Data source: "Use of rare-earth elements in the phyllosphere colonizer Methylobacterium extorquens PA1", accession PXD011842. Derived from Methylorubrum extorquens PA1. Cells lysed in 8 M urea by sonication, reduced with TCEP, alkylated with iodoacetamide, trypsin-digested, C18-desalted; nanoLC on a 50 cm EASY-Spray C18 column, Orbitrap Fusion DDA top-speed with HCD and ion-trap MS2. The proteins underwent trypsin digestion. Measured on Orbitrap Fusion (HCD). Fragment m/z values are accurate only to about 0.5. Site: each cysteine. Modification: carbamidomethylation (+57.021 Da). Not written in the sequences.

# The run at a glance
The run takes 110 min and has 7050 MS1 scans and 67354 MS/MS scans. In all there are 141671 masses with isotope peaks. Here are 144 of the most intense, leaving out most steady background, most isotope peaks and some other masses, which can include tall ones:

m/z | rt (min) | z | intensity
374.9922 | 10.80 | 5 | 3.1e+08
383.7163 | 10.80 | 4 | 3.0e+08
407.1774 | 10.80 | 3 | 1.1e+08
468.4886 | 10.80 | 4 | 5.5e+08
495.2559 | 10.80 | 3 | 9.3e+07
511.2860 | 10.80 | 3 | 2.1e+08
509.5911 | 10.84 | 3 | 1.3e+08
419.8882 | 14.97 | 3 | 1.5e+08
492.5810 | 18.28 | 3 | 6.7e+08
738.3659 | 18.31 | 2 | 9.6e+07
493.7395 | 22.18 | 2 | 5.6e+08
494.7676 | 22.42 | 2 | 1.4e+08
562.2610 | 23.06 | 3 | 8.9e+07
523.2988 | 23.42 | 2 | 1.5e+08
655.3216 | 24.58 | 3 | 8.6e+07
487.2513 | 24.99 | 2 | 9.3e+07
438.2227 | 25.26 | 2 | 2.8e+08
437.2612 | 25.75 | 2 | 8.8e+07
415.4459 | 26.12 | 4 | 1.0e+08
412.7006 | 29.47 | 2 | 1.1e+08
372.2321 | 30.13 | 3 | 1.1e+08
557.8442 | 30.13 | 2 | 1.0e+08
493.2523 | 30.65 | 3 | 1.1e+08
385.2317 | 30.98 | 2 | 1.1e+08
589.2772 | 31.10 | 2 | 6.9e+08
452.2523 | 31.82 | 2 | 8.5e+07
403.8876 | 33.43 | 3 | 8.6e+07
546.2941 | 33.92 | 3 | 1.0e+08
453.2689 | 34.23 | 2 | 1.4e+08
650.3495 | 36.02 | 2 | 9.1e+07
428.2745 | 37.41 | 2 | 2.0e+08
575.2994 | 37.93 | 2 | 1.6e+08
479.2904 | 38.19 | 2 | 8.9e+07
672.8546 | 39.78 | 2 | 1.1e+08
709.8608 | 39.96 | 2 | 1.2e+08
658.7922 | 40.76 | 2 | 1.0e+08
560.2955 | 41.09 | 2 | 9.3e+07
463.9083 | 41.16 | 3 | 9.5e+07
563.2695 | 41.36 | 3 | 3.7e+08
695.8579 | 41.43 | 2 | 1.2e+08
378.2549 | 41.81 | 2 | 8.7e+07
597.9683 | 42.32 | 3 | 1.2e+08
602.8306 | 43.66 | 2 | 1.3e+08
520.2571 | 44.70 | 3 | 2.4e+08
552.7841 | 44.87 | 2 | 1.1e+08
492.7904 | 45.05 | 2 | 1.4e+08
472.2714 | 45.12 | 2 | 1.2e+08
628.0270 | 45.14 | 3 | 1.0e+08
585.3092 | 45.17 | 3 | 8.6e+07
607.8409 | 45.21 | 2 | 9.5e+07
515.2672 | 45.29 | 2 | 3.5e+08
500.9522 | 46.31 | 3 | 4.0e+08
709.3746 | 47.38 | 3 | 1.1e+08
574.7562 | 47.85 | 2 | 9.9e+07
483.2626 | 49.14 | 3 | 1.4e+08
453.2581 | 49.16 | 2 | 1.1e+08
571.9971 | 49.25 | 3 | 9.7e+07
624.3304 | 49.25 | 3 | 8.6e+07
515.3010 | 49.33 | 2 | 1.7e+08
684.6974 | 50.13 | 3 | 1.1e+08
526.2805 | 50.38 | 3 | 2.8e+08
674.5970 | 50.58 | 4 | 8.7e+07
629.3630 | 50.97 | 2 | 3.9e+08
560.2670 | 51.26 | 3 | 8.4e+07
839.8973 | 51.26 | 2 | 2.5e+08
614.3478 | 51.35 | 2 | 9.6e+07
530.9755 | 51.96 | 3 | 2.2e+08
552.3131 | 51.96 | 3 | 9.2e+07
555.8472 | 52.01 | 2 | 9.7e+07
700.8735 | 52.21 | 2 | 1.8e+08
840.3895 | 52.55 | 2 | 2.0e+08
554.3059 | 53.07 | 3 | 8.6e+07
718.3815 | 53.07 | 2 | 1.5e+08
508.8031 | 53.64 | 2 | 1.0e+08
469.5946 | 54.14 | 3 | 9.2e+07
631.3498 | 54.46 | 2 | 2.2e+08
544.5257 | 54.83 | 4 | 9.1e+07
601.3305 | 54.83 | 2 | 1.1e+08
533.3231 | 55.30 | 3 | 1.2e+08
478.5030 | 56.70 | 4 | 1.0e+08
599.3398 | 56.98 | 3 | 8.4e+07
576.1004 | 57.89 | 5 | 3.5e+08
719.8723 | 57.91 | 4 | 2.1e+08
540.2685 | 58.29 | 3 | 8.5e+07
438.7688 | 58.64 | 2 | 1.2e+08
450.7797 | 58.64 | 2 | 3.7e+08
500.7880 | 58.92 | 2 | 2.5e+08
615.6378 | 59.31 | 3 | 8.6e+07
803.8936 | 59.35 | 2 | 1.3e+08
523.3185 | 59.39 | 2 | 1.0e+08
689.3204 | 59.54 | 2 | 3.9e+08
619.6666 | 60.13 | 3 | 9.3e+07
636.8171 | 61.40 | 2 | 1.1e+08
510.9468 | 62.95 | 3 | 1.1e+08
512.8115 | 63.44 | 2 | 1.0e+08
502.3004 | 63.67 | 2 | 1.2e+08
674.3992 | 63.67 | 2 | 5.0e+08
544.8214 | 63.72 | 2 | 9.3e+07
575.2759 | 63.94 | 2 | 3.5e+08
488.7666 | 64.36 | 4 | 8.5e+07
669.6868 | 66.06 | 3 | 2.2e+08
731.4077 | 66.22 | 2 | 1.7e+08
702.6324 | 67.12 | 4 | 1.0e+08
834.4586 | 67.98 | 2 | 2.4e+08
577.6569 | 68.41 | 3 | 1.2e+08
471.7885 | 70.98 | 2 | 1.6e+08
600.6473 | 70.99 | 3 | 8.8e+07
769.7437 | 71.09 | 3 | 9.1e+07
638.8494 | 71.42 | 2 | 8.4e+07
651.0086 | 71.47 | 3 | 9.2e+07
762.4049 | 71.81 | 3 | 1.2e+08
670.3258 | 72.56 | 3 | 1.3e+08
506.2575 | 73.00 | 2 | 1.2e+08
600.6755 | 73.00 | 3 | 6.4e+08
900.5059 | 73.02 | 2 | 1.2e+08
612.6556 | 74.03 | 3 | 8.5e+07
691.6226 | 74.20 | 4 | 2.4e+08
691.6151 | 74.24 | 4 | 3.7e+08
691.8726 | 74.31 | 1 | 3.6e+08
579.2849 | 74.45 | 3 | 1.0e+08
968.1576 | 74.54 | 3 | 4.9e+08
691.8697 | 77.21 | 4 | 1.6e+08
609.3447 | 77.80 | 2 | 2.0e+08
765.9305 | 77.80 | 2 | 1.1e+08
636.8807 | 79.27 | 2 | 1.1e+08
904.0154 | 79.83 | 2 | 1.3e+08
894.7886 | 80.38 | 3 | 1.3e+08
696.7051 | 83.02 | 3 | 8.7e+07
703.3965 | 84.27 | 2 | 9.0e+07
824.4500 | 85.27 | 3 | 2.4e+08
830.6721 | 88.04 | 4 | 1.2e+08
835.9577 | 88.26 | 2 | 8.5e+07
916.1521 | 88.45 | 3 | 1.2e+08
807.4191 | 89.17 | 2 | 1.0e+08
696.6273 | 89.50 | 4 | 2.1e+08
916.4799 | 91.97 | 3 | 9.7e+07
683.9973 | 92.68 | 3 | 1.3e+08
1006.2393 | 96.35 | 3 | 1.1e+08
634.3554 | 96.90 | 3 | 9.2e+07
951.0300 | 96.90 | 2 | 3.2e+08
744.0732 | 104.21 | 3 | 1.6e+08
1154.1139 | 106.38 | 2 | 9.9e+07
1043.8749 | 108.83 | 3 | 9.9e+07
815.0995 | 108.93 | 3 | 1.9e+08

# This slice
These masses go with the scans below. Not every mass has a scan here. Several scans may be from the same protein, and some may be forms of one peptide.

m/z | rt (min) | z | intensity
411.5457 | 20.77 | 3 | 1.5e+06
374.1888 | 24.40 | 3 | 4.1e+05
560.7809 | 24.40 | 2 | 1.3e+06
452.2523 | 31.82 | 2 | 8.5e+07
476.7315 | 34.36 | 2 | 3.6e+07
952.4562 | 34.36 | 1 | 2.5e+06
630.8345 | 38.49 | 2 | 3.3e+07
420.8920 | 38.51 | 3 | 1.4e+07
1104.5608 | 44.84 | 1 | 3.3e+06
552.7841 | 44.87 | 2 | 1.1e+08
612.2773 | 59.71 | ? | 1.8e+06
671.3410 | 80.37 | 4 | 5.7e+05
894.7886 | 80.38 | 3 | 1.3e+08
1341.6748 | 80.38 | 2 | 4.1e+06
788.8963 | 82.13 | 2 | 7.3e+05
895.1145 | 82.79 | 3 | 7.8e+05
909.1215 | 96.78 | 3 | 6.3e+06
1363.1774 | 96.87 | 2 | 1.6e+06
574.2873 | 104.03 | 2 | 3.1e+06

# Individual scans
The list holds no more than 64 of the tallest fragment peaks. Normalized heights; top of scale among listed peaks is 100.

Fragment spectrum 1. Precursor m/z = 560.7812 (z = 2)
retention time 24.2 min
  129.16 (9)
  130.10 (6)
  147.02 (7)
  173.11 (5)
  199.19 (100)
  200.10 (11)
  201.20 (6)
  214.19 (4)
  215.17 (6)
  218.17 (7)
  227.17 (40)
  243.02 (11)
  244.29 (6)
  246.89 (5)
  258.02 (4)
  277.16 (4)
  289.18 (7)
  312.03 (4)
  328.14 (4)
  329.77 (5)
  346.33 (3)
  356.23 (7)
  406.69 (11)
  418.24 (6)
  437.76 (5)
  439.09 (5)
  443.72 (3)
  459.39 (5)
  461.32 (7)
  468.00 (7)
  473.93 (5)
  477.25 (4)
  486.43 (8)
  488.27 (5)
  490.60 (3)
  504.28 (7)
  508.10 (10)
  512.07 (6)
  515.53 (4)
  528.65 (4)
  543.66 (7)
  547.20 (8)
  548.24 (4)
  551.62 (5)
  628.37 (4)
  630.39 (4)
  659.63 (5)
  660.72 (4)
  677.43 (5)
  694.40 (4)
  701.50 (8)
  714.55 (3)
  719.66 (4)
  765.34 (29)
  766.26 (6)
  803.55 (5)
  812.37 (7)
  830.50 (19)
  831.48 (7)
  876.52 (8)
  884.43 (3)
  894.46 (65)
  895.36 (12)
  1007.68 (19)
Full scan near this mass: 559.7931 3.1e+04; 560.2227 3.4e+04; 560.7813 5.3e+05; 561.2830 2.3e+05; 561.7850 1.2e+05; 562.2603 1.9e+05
Matched peaks:
m/z 147.02: y1 +K
m/z 218.17: y2 +A
m/z 289.18: y3 +A
m/z 418.24: y4 +E
m/z 547.20: y5 +E
m/z 765.34: y7 +AM(+15.99)
m/z 894.46: y8 +E
m/z 504.28: y9++ +L
m/z 227.17: b2 +IL
m/z 356.23: b3 +E
m/z 129.16: y1-H2O
m/z 199.19: a2
m/z 328.14: a3
m/z 548.24: y5 iso1
m/z 766.26: y7 iso1
m/z 895.36: y8 iso1
Match: ILEAM(+15.99)EEAAK (0.99)
Protein: CoA ester lyase (mclA, P71503, Methylorubrum extorquens)

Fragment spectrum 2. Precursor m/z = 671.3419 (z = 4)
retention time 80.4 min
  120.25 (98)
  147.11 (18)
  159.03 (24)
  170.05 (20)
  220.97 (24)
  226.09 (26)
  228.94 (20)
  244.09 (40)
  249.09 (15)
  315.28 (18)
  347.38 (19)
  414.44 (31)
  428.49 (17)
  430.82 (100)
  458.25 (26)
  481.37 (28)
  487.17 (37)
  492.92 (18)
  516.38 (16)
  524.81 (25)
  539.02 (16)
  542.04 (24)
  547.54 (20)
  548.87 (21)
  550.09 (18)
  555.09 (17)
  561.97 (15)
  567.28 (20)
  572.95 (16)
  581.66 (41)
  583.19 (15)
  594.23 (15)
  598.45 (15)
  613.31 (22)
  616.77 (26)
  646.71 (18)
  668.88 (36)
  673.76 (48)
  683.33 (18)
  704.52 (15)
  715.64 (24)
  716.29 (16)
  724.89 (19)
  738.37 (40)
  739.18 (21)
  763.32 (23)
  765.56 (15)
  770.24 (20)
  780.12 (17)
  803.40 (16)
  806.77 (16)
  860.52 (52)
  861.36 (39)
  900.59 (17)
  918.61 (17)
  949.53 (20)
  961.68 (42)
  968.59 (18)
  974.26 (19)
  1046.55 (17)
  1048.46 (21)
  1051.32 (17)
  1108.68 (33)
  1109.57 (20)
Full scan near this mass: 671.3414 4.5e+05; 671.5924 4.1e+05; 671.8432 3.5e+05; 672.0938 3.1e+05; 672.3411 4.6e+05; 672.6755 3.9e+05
Matched peaks:
m/z 147.11: y1 +K
m/z 347.38: y3 +VT
m/z 547.54: y5 +AE
m/z 763.32: y7 +SE
m/z 860.52: y8 +P
m/z 430.82: y8++
m/z 961.68: y9 +T
m/z 481.37: y9++
m/z 1108.68: y10 +F
m/z 555.09: y10++
m/z 668.88: y12++ +EV
m/z 1048.46: b9
m/z 524.81: b9++
m/z 581.66: b10++ +L
m/z 673.76: b12++ +AN
m/z 738.37: b13++ +E
m/z 803.40: b7-NH3 or y22-H2O+++
m/z 120.25: imm(F)
m/z 1109.57: y10 iso1
Match: WAIHPSQIDLANEVFTPSEAEVTK (0.99)
Protein: CoA ester lyase (mclA, P71503, Methylorubrum extorquens)

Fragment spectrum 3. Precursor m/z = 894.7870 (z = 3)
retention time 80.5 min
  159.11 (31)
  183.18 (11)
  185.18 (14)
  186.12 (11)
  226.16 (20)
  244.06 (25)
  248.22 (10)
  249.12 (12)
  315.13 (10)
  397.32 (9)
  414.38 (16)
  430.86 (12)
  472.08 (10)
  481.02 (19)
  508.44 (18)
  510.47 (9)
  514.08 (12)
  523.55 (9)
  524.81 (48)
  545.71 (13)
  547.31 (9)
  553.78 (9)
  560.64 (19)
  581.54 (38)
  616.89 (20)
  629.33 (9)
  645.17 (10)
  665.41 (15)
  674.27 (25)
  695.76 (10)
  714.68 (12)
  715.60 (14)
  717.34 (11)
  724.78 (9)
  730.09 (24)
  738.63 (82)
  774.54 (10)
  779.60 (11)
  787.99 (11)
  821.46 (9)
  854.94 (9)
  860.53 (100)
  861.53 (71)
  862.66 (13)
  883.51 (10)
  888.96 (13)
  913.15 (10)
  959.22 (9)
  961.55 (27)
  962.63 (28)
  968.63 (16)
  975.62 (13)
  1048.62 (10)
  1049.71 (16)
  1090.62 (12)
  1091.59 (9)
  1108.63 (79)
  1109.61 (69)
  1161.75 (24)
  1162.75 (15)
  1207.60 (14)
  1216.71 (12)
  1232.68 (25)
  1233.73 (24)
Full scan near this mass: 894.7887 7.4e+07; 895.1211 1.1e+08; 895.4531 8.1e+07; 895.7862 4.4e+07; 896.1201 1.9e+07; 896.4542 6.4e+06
Same neutral mass as scan 2, in a different charge state and at about the same time. The peaks in common include that scan's b9++, b10++, b13++, y5, y8, y8++, y9 and y10.
Matched peaks:
m/z 248.22: y2 +TK
m/z 547.31: y5 +AEV
m/z 860.53: y8 +PSE
m/z 430.86: y8++
m/z 961.55: y9 +T
m/z 1108.63: y10 +F
m/z 1207.60: y11 +V
m/z 508.44: b4
m/z 1048.62: b9
m/z 524.81: b9++
m/z 1161.75: b10 +L
m/z 581.54: b10++
m/z 1232.68: b11 +A
m/z 616.89: b11++
m/z 674.27: b12++ +N
m/z 738.63: b13++ +E
m/z 787.99: b14++ +V
m/z 1090.62: y10-H2O
m/z 888.96: parent-H2O+++
m/z 159.11: imm(W)
m/z 1109.61: y10 iso1
m/z 1162.75: b10 iso1
m/z 1233.73: b11 iso1
Match: WAIHPSQIDLANEVFTPSEAEVTK (0.90)
Protein: CoA ester lyase (mclA, P71503, Methylorubrum extorquens)

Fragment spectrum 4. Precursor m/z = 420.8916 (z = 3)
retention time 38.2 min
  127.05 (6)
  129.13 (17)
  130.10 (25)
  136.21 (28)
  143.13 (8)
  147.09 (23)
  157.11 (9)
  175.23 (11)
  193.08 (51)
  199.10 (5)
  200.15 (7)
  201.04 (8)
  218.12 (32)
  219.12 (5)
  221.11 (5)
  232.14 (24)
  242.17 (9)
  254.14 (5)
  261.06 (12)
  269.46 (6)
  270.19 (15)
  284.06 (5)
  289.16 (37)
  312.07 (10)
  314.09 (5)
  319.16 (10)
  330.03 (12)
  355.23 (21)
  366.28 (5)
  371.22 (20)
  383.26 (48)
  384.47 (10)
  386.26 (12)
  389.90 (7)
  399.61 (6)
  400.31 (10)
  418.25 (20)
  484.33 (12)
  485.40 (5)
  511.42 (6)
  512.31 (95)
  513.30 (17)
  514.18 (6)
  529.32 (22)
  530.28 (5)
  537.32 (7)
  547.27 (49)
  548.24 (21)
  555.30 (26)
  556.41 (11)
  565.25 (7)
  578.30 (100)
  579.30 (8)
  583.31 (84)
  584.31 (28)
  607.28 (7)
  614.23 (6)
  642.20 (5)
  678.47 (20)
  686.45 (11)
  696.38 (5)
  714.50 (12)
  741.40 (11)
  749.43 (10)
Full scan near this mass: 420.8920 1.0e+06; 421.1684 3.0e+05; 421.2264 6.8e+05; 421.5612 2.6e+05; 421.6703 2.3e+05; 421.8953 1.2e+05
Relative to scan 1, the neutral mass is about 140.11 Da heavier. Shared peaks include scan 1's y1, y2, y3, y4 and y5.
Matched peaks:
m/z 147.09: y1 +K
m/z 218.12: y2 +A
m/z 289.16: y3 +A
m/z 418.25: y4 +E
m/z 547.27: y5 +E
m/z 749.43: y7 +AM
m/z 270.19: b2 +RI
m/z 383.26: b3 +L
m/z 512.31: b4 +E
m/z 583.31: b5 +A
m/z 714.50: b6 +M
m/z 130.10: y1-NH3
m/z 200.15: y2-H2O
m/z 696.38: b6-H2O
m/z 242.17: a2
m/z 355.23: a3
m/z 484.33: a4
m/z 129.13: a1 or y1-H2O
m/z 513.30: b4 iso1
m/z 548.24: y5 iso1
m/z 584.31: b5 iso1
Match: RILEAMEEAAK (0.99)
Protein: CoA ester lyase (mclA, P71503, Methylorubrum extorquens)

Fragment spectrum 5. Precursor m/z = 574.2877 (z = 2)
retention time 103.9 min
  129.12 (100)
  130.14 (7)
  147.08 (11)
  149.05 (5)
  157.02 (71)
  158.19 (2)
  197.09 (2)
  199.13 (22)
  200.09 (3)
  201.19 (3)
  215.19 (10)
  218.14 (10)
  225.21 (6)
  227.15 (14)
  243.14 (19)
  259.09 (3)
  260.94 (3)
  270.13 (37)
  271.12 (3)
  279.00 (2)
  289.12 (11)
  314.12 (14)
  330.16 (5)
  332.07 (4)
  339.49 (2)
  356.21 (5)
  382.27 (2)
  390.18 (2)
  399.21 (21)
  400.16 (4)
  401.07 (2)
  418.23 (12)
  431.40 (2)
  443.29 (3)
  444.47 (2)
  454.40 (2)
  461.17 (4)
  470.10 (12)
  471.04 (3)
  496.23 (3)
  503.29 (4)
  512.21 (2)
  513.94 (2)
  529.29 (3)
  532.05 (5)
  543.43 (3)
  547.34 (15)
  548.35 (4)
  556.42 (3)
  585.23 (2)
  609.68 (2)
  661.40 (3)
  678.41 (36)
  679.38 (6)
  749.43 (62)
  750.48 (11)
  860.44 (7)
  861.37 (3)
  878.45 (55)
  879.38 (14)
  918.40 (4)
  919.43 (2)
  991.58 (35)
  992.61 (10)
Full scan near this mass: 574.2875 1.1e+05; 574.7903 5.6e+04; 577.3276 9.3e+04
Relative to scan 1, the neutral mass is about 27.01 Da heavier. Recurring here: that scan's y1, y2, y3, y4 and y5.
Matched peaks:
m/z 147.08: y1 +K
m/z 218.14: y2 +A
m/z 289.12: y3 +A
m/z 418.23: y4 +E
m/z 547.34: y5 +E
m/z 678.41: y6 +M
m/z 749.43: y7 +A
m/z 878.45: y8 +E
m/z 991.58: y9 +L
m/z 496.23: y9++
m/z 157.02: b1 +(+43.01)-I
m/z 270.13: b2 +L
m/z 399.21: b3 +E
m/z 470.10: b4 +A
m/z 529.29: y5-H2O
m/z 661.40: y6-NH3
m/z 860.44: y8-H2O
m/z 129.12: a1
m/z 471.04: b4 iso1
m/z 548.35: y5 iso1
m/z 679.38: y6 iso1
m/z 750.48: y7 iso1
m/z 879.38: y8 iso1
m/z 992.61: y9 iso1
Match: (+43.01)-ILEAMEEAAK (0.85) / none of these (0.15)
Protein: CoA ester lyase (mclA, P71503, Methylorubrum extorquens)

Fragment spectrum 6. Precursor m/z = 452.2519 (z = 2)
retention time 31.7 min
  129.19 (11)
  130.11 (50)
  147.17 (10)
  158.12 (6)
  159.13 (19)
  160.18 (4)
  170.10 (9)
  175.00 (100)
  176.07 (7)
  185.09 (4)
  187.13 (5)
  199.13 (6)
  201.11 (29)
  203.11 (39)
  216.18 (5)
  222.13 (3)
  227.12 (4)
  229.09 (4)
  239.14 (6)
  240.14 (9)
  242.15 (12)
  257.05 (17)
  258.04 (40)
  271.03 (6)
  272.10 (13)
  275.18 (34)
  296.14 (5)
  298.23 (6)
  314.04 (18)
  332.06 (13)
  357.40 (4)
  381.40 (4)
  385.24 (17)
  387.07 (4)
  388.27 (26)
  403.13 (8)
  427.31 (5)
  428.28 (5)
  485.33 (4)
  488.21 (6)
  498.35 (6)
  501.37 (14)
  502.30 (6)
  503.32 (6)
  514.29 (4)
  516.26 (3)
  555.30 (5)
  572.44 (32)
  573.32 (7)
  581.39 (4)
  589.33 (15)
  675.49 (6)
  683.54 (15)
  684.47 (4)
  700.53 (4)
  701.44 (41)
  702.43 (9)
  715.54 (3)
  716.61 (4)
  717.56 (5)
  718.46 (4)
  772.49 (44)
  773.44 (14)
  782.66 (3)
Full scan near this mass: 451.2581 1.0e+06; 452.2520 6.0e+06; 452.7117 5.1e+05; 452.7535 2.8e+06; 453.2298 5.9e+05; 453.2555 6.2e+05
Matched peaks:
m/z 147.17: y1 +K
m/z 275.18: y2 +Q
m/z 388.27: y3 +I
m/z 501.37: y4 +L
m/z 572.44: y5 +A
m/z 701.44: y6 +E
m/z 772.49: y7 +A
m/z 203.11: b2 +MA
m/z 332.06: b3 +E
m/z 403.13: b4 +A
m/z 516.26: b5 +L
m/z 129.19: y1-H2O
m/z 130.11: y1-NH3
m/z 185.09: b2-H2O
m/z 314.04: b3-H2O
m/z 385.24: b4-H2O
m/z 498.35: b5-H2O
m/z 175.00: a2
m/z 502.30: y4 iso1
m/z 573.32: y5 iso1
m/z 702.43: y6 iso1
m/z 773.44: y7 iso1
Match: MAEALIQK (0.99)
Protein: CoA ester lyase (mclA, P71503, Methylorubrum extorquens)

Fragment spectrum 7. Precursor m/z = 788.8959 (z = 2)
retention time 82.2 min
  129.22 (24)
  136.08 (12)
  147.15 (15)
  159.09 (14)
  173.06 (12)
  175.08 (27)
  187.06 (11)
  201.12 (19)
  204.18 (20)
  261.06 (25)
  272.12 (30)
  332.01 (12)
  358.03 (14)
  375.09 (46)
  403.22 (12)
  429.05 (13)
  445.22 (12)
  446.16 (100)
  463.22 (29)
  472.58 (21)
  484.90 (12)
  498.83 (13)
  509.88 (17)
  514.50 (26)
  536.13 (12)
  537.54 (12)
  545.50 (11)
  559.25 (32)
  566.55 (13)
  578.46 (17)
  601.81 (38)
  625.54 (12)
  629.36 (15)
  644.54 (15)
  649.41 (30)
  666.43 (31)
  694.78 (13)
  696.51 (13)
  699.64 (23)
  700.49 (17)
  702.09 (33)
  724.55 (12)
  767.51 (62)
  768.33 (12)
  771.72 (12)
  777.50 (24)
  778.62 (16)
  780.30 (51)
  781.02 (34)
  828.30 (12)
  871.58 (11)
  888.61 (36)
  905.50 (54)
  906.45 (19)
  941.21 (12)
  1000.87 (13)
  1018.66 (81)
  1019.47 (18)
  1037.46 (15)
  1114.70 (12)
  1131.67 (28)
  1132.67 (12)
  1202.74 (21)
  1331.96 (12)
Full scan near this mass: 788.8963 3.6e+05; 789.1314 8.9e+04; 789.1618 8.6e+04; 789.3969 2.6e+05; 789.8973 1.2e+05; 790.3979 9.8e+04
Matched peaks:
m/z 147.15: y1 +K
m/z 204.18: y2 +G
m/z 261.06: y3 +G
m/z 463.22: y5 +AM
m/z 649.41: y7 +AD
m/z 777.50: y8 +K
m/z 905.50: y9 +Q
m/z 1018.66: y10 +I
m/z 509.88: y10++
m/z 1131.67: y11 +L
m/z 566.55: y11++
m/z 1202.74: y12 +A
m/z 601.81: y12++
m/z 666.43: y13++ +E
m/z 702.09: y14++ +A
m/z 175.08: b1 +(+43.01)-M
m/z 375.09: b3 +AE
m/z 446.16: b4 +A
m/z 559.25: b5 +L
m/z 129.22: y1-H2O
m/z 445.22: y5-H2O
m/z 1114.70: b10 or y11-NH3
m/z 780.30: parent-H2O++
m/z 906.45: y9 iso1
m/z 1019.47: y10 iso1
m/z 1132.67: y11 iso1
Match: (+43.01)-MAEALIQKADAMGGK (0.90)
Protein: CoA ester lyase (mclA, P71503, Methylorubrum extorquens)

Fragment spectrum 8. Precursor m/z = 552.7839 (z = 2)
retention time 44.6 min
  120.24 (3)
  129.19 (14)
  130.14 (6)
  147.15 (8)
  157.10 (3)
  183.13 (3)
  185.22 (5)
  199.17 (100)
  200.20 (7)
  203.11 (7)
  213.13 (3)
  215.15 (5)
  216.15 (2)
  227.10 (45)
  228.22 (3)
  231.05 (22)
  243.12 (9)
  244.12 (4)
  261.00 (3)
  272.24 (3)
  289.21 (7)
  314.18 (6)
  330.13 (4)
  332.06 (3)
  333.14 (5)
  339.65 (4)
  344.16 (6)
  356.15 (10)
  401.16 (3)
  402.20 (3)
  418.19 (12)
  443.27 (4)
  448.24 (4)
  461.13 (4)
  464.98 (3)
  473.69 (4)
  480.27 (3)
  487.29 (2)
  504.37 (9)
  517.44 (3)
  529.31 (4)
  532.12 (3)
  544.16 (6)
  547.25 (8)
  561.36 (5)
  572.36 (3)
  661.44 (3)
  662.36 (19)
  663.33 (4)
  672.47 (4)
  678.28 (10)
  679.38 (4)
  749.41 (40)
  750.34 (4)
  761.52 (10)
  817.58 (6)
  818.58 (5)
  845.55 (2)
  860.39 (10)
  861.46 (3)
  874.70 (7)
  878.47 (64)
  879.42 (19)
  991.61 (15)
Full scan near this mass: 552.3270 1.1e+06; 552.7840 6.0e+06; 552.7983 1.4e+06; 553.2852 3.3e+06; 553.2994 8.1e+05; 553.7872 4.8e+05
Compared with scan 1, this peptide measures about 15.99 Da lighter. Recurring here: that scan's b2, b3, y1, y3, y4 and y5. Shifted by that mass: scan 1's y7 to 749.41, y8 to 878.47.
Matched peaks:
m/z 147.15: y1 +K
m/z 289.21: y3 +AA
m/z 418.19: y4 +E
m/z 547.25: y5 +E
m/z 678.28: y6 +M
m/z 749.41: y7 +A
m/z 878.47: y8 +E
m/z 991.61: y9 +L
m/z 227.10: b2 +IL
m/z 356.15: b3 +E
m/z 129.19: y1-H2O
m/z 272.24: y3-NH3
m/z 401.16: y4-NH3
m/z 529.31: y5-H2O
m/z 860.39: y8-H2O
m/z 199.17: a2
m/z 679.38: y6 iso1
m/z 750.34: y7 iso1
m/z 879.42: y8 iso1
Match: ILEAMEEAAK (0.99)
Protein: CoA ester lyase (mclA, P71503, Methylorubrum extorquens)

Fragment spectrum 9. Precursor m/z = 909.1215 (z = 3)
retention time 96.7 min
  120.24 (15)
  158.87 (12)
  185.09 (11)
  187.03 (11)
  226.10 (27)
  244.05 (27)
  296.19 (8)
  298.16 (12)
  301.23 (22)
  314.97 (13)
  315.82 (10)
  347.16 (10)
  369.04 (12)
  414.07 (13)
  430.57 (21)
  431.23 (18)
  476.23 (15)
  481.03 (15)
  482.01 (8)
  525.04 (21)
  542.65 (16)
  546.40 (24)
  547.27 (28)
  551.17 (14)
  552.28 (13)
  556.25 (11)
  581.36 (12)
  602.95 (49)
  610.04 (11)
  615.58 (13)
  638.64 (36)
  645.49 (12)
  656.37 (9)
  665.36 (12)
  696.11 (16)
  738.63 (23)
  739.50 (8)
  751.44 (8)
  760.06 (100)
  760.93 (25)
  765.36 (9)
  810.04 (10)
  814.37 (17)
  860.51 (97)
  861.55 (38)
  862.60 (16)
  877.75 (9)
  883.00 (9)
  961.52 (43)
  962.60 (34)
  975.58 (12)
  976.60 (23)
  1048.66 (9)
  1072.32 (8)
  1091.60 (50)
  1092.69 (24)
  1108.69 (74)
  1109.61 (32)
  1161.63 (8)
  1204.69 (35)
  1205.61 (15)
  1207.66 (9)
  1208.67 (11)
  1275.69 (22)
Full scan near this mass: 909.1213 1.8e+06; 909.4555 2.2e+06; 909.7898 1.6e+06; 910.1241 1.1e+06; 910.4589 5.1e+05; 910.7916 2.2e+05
Against scan 3, the neutral mass is about 43.00 Da heavier. Recurring here: that scan's y5, y8, y9, y10 and y11. Shifted by that mass, divided by the ion's charge: that scan's b9 to 1091.60, b9++ to 546.40, b10 to 1204.69, b10++ to 602.95, b11 to 1275.69.
Matched peaks:
m/z 347.16: y3 +VTK
m/z 476.23: y4 +E
m/z 547.27: y5 +A
m/z 860.51: y8 +PSE
m/z 961.52: y9 +T
m/z 1108.69: y10 +F
m/z 1207.66: y11 +V
m/z 301.23: b2 +(+43.01)-WA
m/z 976.60: b8
m/z 1091.60: b9 +D
m/z 546.40: b9++
m/z 1204.69: b10 +L
m/z 602.95: b10++
m/z 1275.69: b11 +A
m/z 638.64: b11++
m/z 760.06: b13++ +NE
m/z 883.00: b15++ +VF
m/z 120.24: imm(F)
m/z 861.55: y8 iso1
m/z 962.60: y9 iso1
m/z 1092.69: b9 iso1
m/z 1109.61: y10 iso1
m/z 1205.61: b10 iso1
Match: (+43.01)-WAIHPSQIDLANEVFTPSEAEVTK (0.70) / none of these (0.30)
Protein: CoA ester lyase (mclA, P71503, Methylorubrum extorquens), if the peptide is right

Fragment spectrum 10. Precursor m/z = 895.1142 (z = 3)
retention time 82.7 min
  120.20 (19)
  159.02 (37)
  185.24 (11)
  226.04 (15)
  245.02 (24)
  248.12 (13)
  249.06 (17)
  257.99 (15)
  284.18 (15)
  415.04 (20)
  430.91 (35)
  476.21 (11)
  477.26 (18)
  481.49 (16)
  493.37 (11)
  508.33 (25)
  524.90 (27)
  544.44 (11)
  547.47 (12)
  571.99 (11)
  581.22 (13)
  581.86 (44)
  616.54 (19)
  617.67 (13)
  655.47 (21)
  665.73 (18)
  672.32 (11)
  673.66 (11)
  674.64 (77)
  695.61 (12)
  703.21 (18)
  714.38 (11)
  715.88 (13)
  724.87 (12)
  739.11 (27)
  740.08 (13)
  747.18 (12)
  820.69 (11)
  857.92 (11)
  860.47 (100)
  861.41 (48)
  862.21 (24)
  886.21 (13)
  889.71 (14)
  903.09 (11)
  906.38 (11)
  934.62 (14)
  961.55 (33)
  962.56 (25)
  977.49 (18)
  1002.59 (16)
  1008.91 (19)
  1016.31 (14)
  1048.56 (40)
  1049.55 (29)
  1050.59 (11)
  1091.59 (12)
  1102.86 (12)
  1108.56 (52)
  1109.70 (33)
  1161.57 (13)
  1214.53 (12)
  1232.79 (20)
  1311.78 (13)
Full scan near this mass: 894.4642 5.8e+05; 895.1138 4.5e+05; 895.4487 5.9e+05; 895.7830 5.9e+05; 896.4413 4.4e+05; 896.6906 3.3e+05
Relative to scan 3, the neutral mass is about 0.98 Da heavier. The peaks in common include that scan's b12++, b13++, y2, y5, y8, y8++, y9 and y10.
Matched peaks:
m/z 248.12: y2 +TK
m/z 476.21: y4 +EV
m/z 547.47: y5 +A
m/z 860.47: y8 +PSE
m/z 430.91: y8++
m/z 961.55: y9 +T
m/z 481.49: y9++
m/z 1108.56: y10 +F
m/z 508.33: b4
m/z 1048.56: b9
m/z 524.90: b9++
m/z 1161.57: b10 +L
m/z 1232.79: b11 +A
m/z 674.64: b12++ +N(+0.98)
m/z 739.11: b13++ +E
m/z 1091.59: y10-NH3
m/z 120.20: imm(F)
m/z 159.02: imm(W)
m/z 861.41: y8 iso1
m/z 962.56: y9 iso1
m/z 1049.55: b9 iso1
m/z 1109.70: y10 iso1
Match: WAIHPSQIDLAN(+0.98)EVFTPSEAEVTK (0.90)
Protein: CoA ester lyase (mclA, P71503, Methylorubrum extorquens)

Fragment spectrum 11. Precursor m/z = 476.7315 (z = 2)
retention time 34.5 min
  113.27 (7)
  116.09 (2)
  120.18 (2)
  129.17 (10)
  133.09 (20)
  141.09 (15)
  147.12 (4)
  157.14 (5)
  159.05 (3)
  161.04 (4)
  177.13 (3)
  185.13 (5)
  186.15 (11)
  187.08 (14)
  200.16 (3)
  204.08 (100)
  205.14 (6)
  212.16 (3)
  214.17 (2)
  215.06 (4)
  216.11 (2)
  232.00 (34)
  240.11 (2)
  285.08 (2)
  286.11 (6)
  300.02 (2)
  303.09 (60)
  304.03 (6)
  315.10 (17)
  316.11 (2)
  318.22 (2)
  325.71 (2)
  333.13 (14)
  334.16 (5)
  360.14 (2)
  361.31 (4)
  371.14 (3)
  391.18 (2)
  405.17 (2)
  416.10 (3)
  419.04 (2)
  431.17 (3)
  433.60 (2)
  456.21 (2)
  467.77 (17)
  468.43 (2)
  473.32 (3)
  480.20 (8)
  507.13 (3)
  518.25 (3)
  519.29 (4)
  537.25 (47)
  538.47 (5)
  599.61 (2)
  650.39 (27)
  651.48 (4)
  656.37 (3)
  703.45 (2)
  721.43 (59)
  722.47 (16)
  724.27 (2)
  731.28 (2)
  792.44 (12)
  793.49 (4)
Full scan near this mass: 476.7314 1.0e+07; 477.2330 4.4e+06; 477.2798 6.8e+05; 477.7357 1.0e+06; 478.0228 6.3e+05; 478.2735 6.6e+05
Matched peaks:
m/z 147.12: y1 +K
m/z 333.13: y3 +EG
m/z 480.20: y4 +F
m/z 537.25: y5 +G
m/z 650.39: y6 +L
m/z 721.43: y7 +A
m/z 792.44: y8 +A
m/z 232.00: b2 +CA
m/z 303.09: b3 +A
m/z 416.10: b4 +L
m/z 473.32: b5 +G
m/z 129.17: y1-H2O
m/z 186.15: y2-H2O
m/z 187.08: y2-NH3
m/z 315.10: y3-H2O
m/z 519.29: y5-H2O
m/z 703.45: y7-H2O
m/z 285.08: b3-H2O
m/z 731.28: b7-H2O
m/z 133.09: a1
m/z 204.08: y2 or a2
m/z 467.77: parent-H2O++
m/z 120.18: imm(F)
m/z 651.48: y6 iso1
m/z 722.47: y7 iso1
m/z 793.49: y8 iso1
Match: CAALGFEGK (0.99)
Protein: CoA ester lyase (mclA, P71503, Methylorubrum extorquens)

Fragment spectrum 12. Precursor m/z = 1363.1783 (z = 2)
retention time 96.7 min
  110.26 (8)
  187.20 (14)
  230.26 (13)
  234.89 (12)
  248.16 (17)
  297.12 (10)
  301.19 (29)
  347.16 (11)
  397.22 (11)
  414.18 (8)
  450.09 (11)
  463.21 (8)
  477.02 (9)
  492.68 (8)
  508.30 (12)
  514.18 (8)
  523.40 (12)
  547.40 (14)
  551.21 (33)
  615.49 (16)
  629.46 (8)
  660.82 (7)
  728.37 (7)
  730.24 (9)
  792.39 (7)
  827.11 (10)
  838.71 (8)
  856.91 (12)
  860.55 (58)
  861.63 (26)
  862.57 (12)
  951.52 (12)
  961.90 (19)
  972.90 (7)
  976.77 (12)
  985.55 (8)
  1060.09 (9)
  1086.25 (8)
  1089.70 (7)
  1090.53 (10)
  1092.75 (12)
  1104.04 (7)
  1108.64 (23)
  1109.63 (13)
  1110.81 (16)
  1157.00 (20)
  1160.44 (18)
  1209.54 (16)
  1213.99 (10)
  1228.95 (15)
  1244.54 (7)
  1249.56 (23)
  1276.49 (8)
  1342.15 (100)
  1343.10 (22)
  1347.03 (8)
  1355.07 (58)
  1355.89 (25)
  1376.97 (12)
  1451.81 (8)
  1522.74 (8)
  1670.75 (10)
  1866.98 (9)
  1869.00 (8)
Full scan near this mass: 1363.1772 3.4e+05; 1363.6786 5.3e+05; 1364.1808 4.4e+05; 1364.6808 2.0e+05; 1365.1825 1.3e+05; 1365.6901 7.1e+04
Matched peaks:
m/z 248.16: y2 +TK
m/z 347.16: y3 +V
m/z 547.40: y5 +AE
m/z 860.55: y8 +PSE
m/z 1108.64: y10 +FT
m/z 1157.00: y21++
m/z 230.26: b1 +(+43.01)-W
m/z 301.19: b2 +A
m/z 414.18: b3 +I
m/z 551.21: b4 +H
m/z 976.77: b8
m/z 523.40: a4
m/z 1355.07: parent-NH3++
m/z 110.26: imm(H)
m/z 861.63: y8 iso1
m/z 1109.63: y10 iso1
Match: (+43.01)-WAIHPSQIDLANEVFTPSEAEVTK (0.40) / none of these (0.60)
Protein: CoA ester lyase (mclA, P71503, Methylorubrum extorquens), if the peptide is right

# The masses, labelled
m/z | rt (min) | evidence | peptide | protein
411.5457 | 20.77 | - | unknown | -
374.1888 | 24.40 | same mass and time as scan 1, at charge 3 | ILEAM(+15.99)EEAAK | mclA
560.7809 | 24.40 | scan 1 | ILEAM(+15.99)EEAAK | mclA
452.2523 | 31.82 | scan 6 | MAEALIQK | mclA
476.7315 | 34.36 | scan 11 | CAALGFEGK | mclA
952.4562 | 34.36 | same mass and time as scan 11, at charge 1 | CAALGFEGK | mclA
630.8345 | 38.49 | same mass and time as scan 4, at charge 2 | RILEAMEEAAK | mclA
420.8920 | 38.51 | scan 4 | RILEAMEEAAK | mclA
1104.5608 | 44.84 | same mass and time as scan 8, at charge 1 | ILEAMEEAAK | mclA
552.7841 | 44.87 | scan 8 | ILEAMEEAAK | mclA
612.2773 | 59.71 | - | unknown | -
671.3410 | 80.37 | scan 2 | WAIHPSQIDLANEVFTPSEAEVTK | mclA
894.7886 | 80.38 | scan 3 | WAIHPSQIDLANEVFTPSEAEVTK | mclA
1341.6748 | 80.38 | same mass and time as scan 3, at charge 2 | WAIHPSQIDLANEVFTPSEAEVTK | mclA
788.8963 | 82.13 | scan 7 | (+43.01)-MAEALIQKADAMGGK | mclA
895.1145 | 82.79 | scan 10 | WAIHPSQIDLAN(+0.98)EVFTPSEAEVTK | mclA
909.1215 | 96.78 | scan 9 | (+43.01)-WAIHPSQIDLANEVFTPSEAEVTK (uncertain) | mclA, if the peptide is right
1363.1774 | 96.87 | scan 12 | (+43.01)-WAIHPSQIDLANEVFTPSEAEVTK (only a guess) | mclA, if the peptide is right
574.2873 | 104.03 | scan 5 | (+43.01)-ILEAMEEAAK | mclA

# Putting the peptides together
- Scans 1, 2, 3, 4, 5, 6, 7, 8, 10 and 11: 6 peptides of CoA ester lyase (mclA, P71503, Methylorubrum extorquens). These scans cover residues 245-277, 280-290 and 310-324 of its 324 residues. Scans 9 and 12 may belong here too.